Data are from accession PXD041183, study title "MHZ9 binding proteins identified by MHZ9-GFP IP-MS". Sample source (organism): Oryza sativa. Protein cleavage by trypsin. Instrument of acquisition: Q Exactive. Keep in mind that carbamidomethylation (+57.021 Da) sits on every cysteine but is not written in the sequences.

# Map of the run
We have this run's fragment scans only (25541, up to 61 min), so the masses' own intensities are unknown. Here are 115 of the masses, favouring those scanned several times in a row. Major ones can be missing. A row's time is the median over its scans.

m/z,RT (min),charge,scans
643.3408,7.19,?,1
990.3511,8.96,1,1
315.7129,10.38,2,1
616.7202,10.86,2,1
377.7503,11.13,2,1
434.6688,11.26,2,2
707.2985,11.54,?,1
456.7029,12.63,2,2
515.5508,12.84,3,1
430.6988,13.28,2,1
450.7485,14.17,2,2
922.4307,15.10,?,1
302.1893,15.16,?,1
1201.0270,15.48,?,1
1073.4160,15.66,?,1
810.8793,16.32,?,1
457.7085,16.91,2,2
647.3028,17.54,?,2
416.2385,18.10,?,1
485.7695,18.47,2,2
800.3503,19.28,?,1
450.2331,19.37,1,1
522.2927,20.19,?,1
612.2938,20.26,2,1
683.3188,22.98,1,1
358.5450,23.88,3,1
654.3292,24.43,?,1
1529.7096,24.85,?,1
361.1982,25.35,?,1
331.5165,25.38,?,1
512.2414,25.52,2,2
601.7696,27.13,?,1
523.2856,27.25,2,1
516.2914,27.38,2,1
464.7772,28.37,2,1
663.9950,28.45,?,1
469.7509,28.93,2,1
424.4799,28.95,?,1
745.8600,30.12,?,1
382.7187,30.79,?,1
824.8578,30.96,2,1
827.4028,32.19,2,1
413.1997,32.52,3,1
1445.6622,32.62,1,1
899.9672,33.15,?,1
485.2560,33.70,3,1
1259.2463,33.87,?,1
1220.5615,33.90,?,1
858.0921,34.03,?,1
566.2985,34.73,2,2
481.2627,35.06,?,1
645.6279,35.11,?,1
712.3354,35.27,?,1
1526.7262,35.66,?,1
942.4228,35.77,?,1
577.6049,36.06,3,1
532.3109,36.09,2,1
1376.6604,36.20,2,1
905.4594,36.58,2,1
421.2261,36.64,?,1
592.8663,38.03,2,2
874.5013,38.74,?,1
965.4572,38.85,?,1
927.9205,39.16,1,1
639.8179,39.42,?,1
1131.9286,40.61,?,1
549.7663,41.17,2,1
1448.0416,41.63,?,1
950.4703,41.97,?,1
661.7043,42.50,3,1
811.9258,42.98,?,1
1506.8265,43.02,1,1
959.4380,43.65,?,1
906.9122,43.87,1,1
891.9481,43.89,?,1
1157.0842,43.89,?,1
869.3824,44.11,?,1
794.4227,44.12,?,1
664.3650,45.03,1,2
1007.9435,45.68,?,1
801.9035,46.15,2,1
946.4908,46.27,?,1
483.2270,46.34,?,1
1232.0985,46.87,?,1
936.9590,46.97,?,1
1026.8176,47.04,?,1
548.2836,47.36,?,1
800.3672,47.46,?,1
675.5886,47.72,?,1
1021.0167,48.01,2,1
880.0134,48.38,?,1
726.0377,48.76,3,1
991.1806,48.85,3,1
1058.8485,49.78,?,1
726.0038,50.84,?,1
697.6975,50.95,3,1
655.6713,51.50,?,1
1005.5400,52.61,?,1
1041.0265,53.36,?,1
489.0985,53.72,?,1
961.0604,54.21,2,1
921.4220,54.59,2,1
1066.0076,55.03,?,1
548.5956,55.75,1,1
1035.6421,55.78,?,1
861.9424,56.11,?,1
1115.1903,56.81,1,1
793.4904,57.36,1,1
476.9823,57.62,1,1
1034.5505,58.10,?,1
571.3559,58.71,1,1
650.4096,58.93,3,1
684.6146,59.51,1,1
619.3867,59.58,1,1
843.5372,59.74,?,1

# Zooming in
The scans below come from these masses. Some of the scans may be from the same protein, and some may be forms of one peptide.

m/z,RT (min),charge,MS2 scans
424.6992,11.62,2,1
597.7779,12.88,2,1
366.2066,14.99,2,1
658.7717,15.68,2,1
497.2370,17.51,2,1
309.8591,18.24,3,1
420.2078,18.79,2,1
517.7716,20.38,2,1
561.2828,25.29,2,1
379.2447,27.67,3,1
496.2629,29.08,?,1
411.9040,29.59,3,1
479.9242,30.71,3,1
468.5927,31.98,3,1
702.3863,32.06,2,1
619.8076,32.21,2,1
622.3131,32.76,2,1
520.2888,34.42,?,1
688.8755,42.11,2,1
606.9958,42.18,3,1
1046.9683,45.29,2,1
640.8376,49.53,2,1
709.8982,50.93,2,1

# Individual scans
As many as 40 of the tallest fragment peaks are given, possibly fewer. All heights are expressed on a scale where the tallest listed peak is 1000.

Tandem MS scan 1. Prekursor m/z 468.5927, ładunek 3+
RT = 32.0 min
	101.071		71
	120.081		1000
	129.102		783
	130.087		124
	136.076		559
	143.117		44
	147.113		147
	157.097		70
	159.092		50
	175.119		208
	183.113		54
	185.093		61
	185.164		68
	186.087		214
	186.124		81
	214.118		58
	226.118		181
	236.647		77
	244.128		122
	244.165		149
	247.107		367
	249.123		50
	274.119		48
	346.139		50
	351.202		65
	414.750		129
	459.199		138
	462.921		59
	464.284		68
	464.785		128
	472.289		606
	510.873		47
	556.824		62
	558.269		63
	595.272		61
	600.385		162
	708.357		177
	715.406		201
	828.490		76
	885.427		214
Match: QYANVLDKPLSR
Match probability: 99%
Fragment annotation:
175.119 → y1
472.289 → y4
236.647 → y4++
600.385 → y5
715.406 → y6
828.490 → y7
414.750 → y7++
464.284 → y8++
556.824 → y10++
274.119 → b2-H2O
346.139 → b3-NH3
459.199 → b4-H2O
558.269 → b5-H2O
101.071 → a1
462.921 → parent-NH3+++
136.076 → Imm-Y

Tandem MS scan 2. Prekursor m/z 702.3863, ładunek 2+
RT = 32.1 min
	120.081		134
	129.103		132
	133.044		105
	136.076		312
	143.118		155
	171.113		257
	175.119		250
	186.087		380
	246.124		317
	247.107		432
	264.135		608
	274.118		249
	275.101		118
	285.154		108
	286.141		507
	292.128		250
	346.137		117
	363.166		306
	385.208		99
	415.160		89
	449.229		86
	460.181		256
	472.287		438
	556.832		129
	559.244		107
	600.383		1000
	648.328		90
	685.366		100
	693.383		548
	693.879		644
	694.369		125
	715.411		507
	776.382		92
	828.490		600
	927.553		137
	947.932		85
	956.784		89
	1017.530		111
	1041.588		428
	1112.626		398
Same neutral mass as scan 1, in a different charge state and at about the same time. Shared peaks include that scan's y1, y4, y5, y6, y7 and y10++.
Match: QYANVLDKPLSR
Match probability: 99%
Fragment annotation:
175.119 → y1
472.287 → y4
600.383 → y5
715.411 → y6
828.490 → y7
927.553 → y8
1041.588 → y9
1112.626 → y10
556.832 → y10++
292.128 → b2
363.166 → b3
274.118 → b2-H2O
275.101 → b2-NH3
346.137 → b3-NH3
460.181 → b4-NH3
559.244 → b5-NH3
264.135 → a2
693.383 → parent-H2O++
693.879 → parent-NH3++
186.087 → int(AN)
285.154 → int(ANV)
136.076 → Imm-Y

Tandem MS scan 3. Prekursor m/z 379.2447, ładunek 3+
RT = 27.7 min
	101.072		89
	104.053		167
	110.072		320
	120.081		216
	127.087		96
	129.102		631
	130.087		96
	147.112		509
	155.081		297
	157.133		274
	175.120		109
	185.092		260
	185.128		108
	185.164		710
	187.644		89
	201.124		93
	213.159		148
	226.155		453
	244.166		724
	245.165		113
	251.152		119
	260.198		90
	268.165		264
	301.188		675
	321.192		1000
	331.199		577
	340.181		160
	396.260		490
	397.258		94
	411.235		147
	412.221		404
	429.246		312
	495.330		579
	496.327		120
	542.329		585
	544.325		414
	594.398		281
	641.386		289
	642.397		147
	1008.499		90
Match: KPGIVVIQGPK
Match probability: 99%
Fragment annotation:
147.112 → y1
244.166 → y2
301.188 → y3
429.246 → y4
542.329 → y5
226.155 → b2
396.260 → b4
495.330 → b5
594.398 → b6
129.102 → y1-H2O
130.087 → y1-NH3
411.235 → y4-H2O
412.221 → y4-NH3
127.087 → int(PG-CO)
155.081 → int(PG)
185.164 → int(IV-CO)
213.159 → int(IV)
268.165 → int(PGI)
101.072 → Imm-Q

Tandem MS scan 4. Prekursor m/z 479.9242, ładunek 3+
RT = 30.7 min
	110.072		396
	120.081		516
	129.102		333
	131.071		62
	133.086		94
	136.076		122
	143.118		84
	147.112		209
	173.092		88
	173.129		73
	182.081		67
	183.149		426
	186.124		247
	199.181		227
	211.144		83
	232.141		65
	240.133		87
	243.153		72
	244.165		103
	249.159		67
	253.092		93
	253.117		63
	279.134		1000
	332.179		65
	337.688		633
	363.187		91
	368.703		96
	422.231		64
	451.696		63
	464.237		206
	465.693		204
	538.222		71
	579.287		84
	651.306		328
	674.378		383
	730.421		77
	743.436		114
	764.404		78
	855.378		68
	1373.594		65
Match: ILHDDGIPITSEK
Match probability: 99%
Fragment annotation:
147.112 → y1
363.187 → y3
464.237 → y4
674.378 → y6
337.688 → y6++
240.133 → b4++
651.306 → b6
764.404 → b7
129.102 → y1-H2O
173.092 → y3-H2O++
199.181 → a2
110.072 → Imm-H

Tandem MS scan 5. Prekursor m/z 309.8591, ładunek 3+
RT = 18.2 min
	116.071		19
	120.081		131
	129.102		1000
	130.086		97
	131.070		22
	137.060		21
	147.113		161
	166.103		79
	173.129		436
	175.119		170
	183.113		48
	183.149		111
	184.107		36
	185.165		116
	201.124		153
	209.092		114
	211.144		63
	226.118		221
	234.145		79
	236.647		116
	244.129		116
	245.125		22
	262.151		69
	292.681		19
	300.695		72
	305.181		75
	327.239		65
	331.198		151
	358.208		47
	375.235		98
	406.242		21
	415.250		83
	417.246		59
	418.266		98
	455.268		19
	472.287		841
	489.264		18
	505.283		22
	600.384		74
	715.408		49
Against scan 1, the neutral mass is about 476.20 Da lighter. The peaks in common include scan 1's y1, y4, y4++, y5 and y6.
Match: VLDKPLSR
Match probability: 99%
Fragment annotation:
175.119 → y1
262.151 → y2
375.235 → y3
472.287 → y4
236.647 → y4++
600.384 → y5
300.695 → y5++
715.408 → y6
358.208 → y6++
245.125 → y2-NH3
406.242 → y7-NH3++
185.165 → a2

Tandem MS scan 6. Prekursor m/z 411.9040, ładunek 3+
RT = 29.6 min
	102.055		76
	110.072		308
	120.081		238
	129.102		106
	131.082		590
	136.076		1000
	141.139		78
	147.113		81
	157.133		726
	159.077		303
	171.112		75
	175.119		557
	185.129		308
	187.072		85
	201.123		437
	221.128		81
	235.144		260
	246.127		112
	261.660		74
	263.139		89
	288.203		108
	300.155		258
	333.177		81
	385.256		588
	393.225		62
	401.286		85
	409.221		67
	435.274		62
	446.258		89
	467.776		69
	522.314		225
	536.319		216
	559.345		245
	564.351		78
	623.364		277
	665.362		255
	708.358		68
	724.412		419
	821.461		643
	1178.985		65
Match: LADLPTTHPIR
Match probability: 99%
Fragment annotation:
175.119 → y1
288.203 → y2
385.256 → y3
522.314 → y4
261.660 → y4++
623.364 → y5
724.412 → y6
821.461 → y7
467.776 → y8++
185.129 → b2
300.155 → b3
157.133 → a2
159.077 → int(AD-CO)
187.072 → int(AD)
110.072 → Imm-H

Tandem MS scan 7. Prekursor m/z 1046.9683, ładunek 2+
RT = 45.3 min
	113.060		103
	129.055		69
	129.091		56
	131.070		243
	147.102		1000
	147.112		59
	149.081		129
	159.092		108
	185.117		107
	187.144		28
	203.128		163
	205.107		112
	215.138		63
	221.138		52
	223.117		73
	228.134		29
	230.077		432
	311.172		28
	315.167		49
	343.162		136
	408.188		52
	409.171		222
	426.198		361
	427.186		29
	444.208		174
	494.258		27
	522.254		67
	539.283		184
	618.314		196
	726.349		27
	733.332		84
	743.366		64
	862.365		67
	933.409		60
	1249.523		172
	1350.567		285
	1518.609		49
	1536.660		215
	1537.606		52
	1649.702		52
Match: DNLTLWTSDNAEDGGDEIK
Match probability: 99%
Fragment annotation:
147.112 → y1
618.314 → y6
733.332 → y7
862.365 → y8
933.409 → y9
1249.523 → y12
1350.567 → y13
1536.660 → y14
1649.702 → y15
230.077 → b2
343.162 → b3
444.208 → b4
743.366 → b6
1518.609 → y14-H2O
426.198 → b4-H2O
427.186 → b4-NH3
539.283 → b5-H2O
726.349 → b6-NH3
315.167 → a3
187.144 → int(LT-CO)
215.138 → int(LT)
228.134 → int(NL)
159.092 → Imm-W

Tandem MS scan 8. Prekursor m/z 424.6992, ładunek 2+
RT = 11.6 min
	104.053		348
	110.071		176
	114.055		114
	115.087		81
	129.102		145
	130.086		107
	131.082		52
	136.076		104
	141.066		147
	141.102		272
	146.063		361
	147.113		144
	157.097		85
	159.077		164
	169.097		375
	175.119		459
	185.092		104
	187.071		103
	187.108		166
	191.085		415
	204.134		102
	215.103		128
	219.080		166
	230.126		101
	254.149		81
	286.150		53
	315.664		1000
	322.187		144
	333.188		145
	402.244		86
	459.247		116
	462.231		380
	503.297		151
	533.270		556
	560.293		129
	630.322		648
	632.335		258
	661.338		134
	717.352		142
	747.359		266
Match: MSPAEASR
Match probability: 95%
Fragment annotation:
175.119 → y1
333.188 → y3
462.231 → y4
533.270 → y5
630.322 → y6
315.664 → y6++
717.352 → y7
219.080 → b2
191.085 → a2
131.082 → int(AS-CO)
141.066 → int(AS-H2O)
141.102 → int(PA-CO)
157.097 → int(SP-CO)
159.077 → int(AS)
169.097 → int(PA)
185.092 → int(SP)
104.053 → Imm-M

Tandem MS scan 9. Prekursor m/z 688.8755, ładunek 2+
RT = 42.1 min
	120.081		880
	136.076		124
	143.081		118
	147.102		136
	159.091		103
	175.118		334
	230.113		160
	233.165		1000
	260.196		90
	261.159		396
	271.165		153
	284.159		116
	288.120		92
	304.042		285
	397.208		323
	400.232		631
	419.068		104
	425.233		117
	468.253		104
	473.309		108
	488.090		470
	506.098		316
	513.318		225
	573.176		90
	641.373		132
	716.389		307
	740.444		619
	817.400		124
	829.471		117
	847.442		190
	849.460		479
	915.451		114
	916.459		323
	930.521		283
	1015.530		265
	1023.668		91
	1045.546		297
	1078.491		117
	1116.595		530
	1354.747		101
Match: IFADTLENGGVIK
Match probability: 99%
Fragment annotation:
260.196 → y2
473.309 → y5
716.389 → y7
829.471 → y8
930.521 → y9
1045.546 → y10
1116.595 → y11
261.159 → b2
233.165 → a2
288.120 → int(ADT)
120.081 → Imm-F

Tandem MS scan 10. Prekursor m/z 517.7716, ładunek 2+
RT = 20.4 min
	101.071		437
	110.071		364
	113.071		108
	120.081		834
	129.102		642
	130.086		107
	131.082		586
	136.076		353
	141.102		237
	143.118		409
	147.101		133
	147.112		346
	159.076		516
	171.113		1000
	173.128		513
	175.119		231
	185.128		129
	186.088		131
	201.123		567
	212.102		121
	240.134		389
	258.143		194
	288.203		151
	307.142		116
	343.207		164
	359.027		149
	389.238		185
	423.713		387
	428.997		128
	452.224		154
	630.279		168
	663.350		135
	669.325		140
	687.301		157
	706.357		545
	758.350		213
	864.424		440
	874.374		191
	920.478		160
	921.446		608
Match: LGSASTELEK
Match probability: 99%
Fragment annotation:
147.112 → y1
389.238 → y3
706.357 → y6
864.424 → y8
921.446 → y9
171.113 → b2
258.143 → b3
129.102 → y1-H2O
130.086 → y1-NH3
423.713 → y8-H2O++
452.224 → y9-H2O++
240.134 → b3-H2O
143.118 → a2

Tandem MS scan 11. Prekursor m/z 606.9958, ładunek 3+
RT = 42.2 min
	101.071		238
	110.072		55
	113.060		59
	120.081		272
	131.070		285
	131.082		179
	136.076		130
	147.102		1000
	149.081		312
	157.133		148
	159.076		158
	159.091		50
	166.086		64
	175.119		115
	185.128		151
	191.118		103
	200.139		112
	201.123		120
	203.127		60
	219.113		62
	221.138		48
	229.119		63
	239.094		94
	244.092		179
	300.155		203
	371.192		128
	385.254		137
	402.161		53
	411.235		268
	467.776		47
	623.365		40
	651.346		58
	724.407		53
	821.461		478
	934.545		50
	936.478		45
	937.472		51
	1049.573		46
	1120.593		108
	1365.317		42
Against scan 6, the neutral mass is about 585.28 Da heavier. The peaks in common include that scan's y1, y3, y5, y6, y7 and y8++.
Match: SAQDIALADLPTTHPIR
Match probability: 99%
Fragment annotation:
175.119 → y1
385.254 → y3
623.365 → y5
724.407 → y6
821.461 → y7
411.235 → y7++
934.545 → y8
467.776 → y8++
1049.573 → y9
159.076 → b2
402.161 → b4
131.082 → a2
300.155 → int(DIA)
371.192 → int(ALAD)
101.071 → Imm-Q
110.072 → Imm-H

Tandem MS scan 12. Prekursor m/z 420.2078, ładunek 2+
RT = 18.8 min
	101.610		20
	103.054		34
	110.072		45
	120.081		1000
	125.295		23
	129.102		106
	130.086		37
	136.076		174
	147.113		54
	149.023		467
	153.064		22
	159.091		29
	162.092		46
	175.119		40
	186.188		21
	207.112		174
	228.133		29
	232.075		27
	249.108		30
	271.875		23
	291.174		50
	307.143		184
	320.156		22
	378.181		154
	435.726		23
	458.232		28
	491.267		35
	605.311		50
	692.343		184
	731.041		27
Match: FSNIACK
Match probability: 99%
Fragment annotation:
147.113 → y1
307.143 → y2
378.181 → y3
491.267 → y4
605.311 → y5
692.343 → y6
129.102 → y1-H2O
130.086 → y1-NH3
207.112 → a2
228.133 → int(NI)
232.075 → int(AC)
120.081 → Imm-F

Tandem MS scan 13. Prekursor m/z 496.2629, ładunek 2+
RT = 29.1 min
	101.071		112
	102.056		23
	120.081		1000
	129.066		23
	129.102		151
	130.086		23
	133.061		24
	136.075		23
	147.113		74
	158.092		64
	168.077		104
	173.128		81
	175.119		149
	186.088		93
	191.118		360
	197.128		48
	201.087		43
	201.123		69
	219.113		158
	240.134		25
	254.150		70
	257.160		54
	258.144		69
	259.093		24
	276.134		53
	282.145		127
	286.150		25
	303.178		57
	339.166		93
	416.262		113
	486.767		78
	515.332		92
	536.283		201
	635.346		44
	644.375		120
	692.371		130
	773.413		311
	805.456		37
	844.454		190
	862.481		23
Match: FAEEVLQR
Match probability: 99%
Fragment annotation:
175.119 → y1
303.178 → y2
416.262 → y3
515.332 → y4
644.375 → y5
773.413 → y6
844.454 → y7
219.113 → b2
158.092 → y1-NH3
286.150 → y2-NH3
191.118 → a2
201.087 → int(AE)
259.093 → int(EE)
101.071 → Imm-Q
102.056 → Imm-E
120.081 → Imm-F

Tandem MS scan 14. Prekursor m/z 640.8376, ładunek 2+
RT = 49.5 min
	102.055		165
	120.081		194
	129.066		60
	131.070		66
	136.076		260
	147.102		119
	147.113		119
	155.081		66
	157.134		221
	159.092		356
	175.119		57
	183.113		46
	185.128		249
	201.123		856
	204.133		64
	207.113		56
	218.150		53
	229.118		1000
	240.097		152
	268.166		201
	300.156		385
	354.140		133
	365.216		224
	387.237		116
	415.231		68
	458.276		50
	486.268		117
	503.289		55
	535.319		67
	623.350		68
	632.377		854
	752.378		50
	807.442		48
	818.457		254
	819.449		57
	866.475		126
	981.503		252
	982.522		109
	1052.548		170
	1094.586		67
Match: VEAYWPGLFAK
Match probability: 99%
Fragment annotation:
147.113 → y1
218.150 → y2
365.216 → y3
535.319 → y5
268.166 → y5++
632.377 → y6
818.457 → y7
1052.548 → y9
229.118 → b2
300.156 → b3
201.123 → a2
155.081 → int(PG)
415.231 → int(PGLF)
486.268 → int(PGLFA)
102.055 → Imm-E
120.081 → Imm-F
136.076 → Imm-Y
159.092 → Imm-W

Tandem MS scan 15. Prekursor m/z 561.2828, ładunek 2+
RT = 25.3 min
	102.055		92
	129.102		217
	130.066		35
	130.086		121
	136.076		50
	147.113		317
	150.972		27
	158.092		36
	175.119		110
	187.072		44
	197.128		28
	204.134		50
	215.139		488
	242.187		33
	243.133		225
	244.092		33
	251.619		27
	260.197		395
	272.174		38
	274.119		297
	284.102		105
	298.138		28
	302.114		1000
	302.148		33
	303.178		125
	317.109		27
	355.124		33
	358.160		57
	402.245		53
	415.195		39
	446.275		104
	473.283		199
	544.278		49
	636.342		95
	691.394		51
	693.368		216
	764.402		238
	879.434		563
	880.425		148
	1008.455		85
Match: LEDAGYAVGAR
Match probability: 99%
Fragment annotation:
175.119 → y1
303.178 → y3
402.245 → y4
473.283 → y5
636.342 → y6
693.368 → y7
764.402 → y8
879.434 → y9
243.133 → b2
358.160 → b3
158.092 → y1-NH3
215.139 → a2
187.072 → int(DA)
244.092 → int(DAG)
102.055 → Imm-E
136.076 → Imm-Y

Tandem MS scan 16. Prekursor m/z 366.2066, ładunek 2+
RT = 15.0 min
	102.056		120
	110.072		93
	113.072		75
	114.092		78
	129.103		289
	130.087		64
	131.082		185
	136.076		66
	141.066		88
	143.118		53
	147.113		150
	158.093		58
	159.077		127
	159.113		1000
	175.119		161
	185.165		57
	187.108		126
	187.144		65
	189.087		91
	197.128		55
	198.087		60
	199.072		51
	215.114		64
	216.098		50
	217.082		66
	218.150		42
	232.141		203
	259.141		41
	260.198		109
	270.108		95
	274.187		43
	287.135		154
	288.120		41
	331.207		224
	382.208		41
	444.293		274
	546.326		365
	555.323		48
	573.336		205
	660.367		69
Match: ASELVGR
Match probability: 98%
Fragment annotation:
175.119 → y1
232.141 → y2
331.207 → y3
444.293 → y4
573.336 → y5
660.367 → y6
159.077 → b2
288.120 → b3
158.093 → y1-NH3
215.114 → y2-NH3
555.323 → y5-H2O
141.066 → b2-H2O
270.108 → b3-H2O
131.082 → a2
102.056 → Imm-E

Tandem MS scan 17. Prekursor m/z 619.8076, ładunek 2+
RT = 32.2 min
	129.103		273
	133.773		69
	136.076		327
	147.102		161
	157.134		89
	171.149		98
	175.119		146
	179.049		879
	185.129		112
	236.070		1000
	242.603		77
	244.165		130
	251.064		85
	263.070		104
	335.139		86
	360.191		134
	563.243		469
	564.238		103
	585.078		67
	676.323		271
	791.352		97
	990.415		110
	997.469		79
Match: no confident match

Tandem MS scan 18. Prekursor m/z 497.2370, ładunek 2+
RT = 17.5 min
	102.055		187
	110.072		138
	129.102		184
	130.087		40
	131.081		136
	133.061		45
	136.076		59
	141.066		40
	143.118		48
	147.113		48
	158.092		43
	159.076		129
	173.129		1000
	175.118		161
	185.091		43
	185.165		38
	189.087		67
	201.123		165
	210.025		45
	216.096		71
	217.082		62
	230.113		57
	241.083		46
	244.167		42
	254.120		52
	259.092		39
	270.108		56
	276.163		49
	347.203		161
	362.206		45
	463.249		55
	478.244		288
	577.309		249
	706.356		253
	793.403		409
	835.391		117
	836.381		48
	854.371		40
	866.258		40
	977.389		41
Match: ASEEVMATR
Match probability: 99%
Fragment annotation:
175.118 → y1
276.163 → y2
347.203 → y3
478.244 → y4
577.309 → y5
706.356 → y6
835.391 → y7
159.076 → b2
158.092 → y1-NH3
141.066 → b2-H2O
270.108 → b3-H2O
131.081 → a2
102.055 → Imm-E

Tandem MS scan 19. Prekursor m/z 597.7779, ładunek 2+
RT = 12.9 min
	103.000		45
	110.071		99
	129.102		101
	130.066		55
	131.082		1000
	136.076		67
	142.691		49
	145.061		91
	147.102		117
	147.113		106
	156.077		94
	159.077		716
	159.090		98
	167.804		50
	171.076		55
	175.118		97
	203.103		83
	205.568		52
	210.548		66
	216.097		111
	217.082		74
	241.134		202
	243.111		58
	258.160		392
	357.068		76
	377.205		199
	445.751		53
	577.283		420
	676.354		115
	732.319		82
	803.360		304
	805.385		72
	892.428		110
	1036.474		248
Match: SAGSSEVAETEK
Match probability: 99%
Fragment annotation:
147.113 → y1
377.205 → y3
577.283 → y5
676.354 → y6
805.385 → y7
892.428 → y8
1036.474 → y10
159.077 → b2
216.097 → b3
129.102 → y1-H2O
131.082 → a2
145.061 → int(GS)
217.082 → int(SE)

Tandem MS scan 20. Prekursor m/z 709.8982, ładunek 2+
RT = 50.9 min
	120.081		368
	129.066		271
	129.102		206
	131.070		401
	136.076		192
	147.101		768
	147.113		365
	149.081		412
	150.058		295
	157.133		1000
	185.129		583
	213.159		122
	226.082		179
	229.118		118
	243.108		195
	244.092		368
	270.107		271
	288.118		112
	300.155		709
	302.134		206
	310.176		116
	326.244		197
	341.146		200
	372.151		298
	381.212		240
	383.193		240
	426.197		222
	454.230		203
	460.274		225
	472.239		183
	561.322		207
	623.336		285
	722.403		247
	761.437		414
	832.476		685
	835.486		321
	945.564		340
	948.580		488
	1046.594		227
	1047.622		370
Match: GANEVLLVIEAYK
Match probability: 99%
Fragment annotation:
147.113 → y1
310.176 → y2
381.212 → y3
623.336 → y5
722.403 → y6
835.486 → y7
948.580 → y8
129.066 → b2
243.108 → b3
372.151 → b4
129.102 → y1-H2O
226.082 → b3-NH3
326.244 → int(VLL)
136.076 → Imm-Y

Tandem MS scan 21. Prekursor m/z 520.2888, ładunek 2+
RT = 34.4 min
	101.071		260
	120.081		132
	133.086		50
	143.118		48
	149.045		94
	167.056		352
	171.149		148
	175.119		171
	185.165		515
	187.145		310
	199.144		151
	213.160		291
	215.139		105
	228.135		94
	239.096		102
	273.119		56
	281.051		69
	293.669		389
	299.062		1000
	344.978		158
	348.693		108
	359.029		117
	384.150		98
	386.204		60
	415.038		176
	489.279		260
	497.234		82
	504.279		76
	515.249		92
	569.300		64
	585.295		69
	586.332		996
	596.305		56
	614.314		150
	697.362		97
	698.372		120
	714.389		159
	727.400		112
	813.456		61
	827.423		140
Match: VLELLCHR
Match probability: 99%
Fragment annotation:
175.119 → y1
585.295 → y4
698.372 → y5
827.423 → y6
213.160 → b2
185.165 → a2

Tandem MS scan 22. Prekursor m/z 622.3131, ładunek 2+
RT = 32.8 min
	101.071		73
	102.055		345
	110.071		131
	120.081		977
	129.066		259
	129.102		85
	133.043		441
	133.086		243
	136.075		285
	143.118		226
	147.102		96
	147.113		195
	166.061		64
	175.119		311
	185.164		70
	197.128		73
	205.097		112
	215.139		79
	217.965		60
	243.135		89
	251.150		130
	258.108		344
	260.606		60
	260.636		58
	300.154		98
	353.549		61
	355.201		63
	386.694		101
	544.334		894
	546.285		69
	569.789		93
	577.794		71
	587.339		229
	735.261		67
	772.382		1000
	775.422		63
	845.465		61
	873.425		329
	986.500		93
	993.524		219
Match: AGELTPEELER
Match probability: 99%
Fragment annotation:
175.119 → y1
546.285 → y4
772.382 → y6
386.694 → y6++
873.425 → y7
986.500 → y8
129.066 → b2
258.108 → b3
577.794 → y10-H2O++
101.071 → a2
300.154 → int(GEL)
102.055 → Imm-E

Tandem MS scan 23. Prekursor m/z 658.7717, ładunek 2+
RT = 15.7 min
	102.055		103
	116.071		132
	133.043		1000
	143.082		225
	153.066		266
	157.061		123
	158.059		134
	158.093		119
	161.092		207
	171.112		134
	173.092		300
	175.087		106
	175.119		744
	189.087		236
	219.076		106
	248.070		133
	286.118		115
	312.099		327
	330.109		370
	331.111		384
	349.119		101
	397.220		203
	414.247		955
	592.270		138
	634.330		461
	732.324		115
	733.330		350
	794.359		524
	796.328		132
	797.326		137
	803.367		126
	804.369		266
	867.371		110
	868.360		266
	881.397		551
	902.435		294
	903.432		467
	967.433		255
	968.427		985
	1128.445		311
Match: STCSSCGYPAAR
Match probability: 99%
Fragment annotation:
175.119 → y1
414.247 → y4
634.330 → y6
794.359 → y7
881.397 → y8
968.427 → y9
1128.445 → y10
189.087 → b2
349.119 → b3
158.093 → y1-NH3
397.220 → y4-NH3
331.111 → b3-H2O
161.092 → a2
143.082 → int(AA)
248.070 → int(CS)
133.043 → Imm-C(cam)

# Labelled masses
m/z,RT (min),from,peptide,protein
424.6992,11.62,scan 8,MSPAEASR,GF14F
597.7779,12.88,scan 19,SAGSSEVAETEK,Os05g0349500 protein (B9FH06)
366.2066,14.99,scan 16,ASELVGR,Os11g0147800 protein (A0A8J8Y5B5)
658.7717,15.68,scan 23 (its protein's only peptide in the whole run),STCSSCGYPAAR,Os02g0815000 protein (A0A0P0VR59) (rests on one peptide)
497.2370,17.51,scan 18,ASEEVMATR,Os05g0349500 protein (B9FH06)
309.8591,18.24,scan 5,VLDKPLSR,Trafficking protein particle complex subunit (Q5N9C8)
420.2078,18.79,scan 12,FSNIACK,40S ribosomal protein S18 (A3ANK5)
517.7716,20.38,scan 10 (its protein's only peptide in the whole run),LGSASTELEK,"ATP synthase subunit delta', mitochondrial (Q8GTK7) (rests on one peptide)"
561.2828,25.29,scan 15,LEDAGYAVGAR,Trafficking protein particle complex subunit (Q5N9C8)
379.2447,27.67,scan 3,KPGIVVIQGPK,Os06g0731800
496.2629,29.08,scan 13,FAEEVLQR,Trafficking protein particle complex subunit (Q5N9C8)
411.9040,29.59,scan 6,LADLPTTHPIR,GF14F
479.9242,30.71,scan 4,ILHDDGIPITSEK,Os08g0116500 protein (Q69UI8)
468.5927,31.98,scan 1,QYANVLDKPLSR,Trafficking protein particle complex subunit (Q5N9C8)
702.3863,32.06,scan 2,QYANVLDKPLSR,Trafficking protein particle complex subunit (Q5N9C8)
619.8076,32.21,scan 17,unlabelled,-
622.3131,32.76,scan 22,AGELTPEELER,40S ribosomal protein S18 (A3ANK5)
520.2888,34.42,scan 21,VLELLCHR,Trafficking protein particle complex subunit (Q5N9C8)
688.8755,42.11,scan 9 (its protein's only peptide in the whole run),IFADTLENGGVIK,Aminoacyl-transfer RNA synthetases class-II family profile domain-containing protein (B9ESX6) (rests on one peptide)
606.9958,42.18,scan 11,SAQDIALADLPTTHPIR,GF14F
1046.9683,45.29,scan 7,DNLTLWTSDNAEDGGDEIK,GF14F
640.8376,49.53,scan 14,VEAYWPGLFAK,Os08g0116500 protein (Q69UI8)
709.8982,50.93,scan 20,GANEVLLVIEAYK,Os11g0147800 protein (A0A8J8Y5B5)

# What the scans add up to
- Scans 1, 2, 5, 13, 15 and 21: 5 peptides of Trafficking protein particle complex subunit (Os01g0708600, Q5N9C8). These scans cover residues 9-20, 55-73 and 182-189 of its 194 residues.
- Scans 4 and 14: 2 peptides of Os08g0116500 protein (Os08g0116500, Q69UI8). These scans cover residues 14-26 and 38-48 of its 110 residues.
- Scans 6, 7, 8 and 11: 4 peptides of 14-3-3-like protein GF14-F (GF14F, Q06967). These scans cover residues 1-8, 160-176 and 232-250 of its 260 residues.
- Scans 12 and 22: 2 peptides of 40S ribosomal protein S18 (OsJ_12934, A3ANK5). These scans cover residues 40-46 and 74-84 of its 170 residues.
- Scans 16 and 20: 2 peptides of Os11g0147800 protein (Os11g0147800, A0A8J8Y5B5). These scans cover residues 30-36 and 99-111 of its 237 residues.
- Scans 18 and 19: 2 peptides of Os05g0349500 protein (Os05g0349500, B9FH06). These scans cover residues 41-49 and 124-135 of its 472 residues.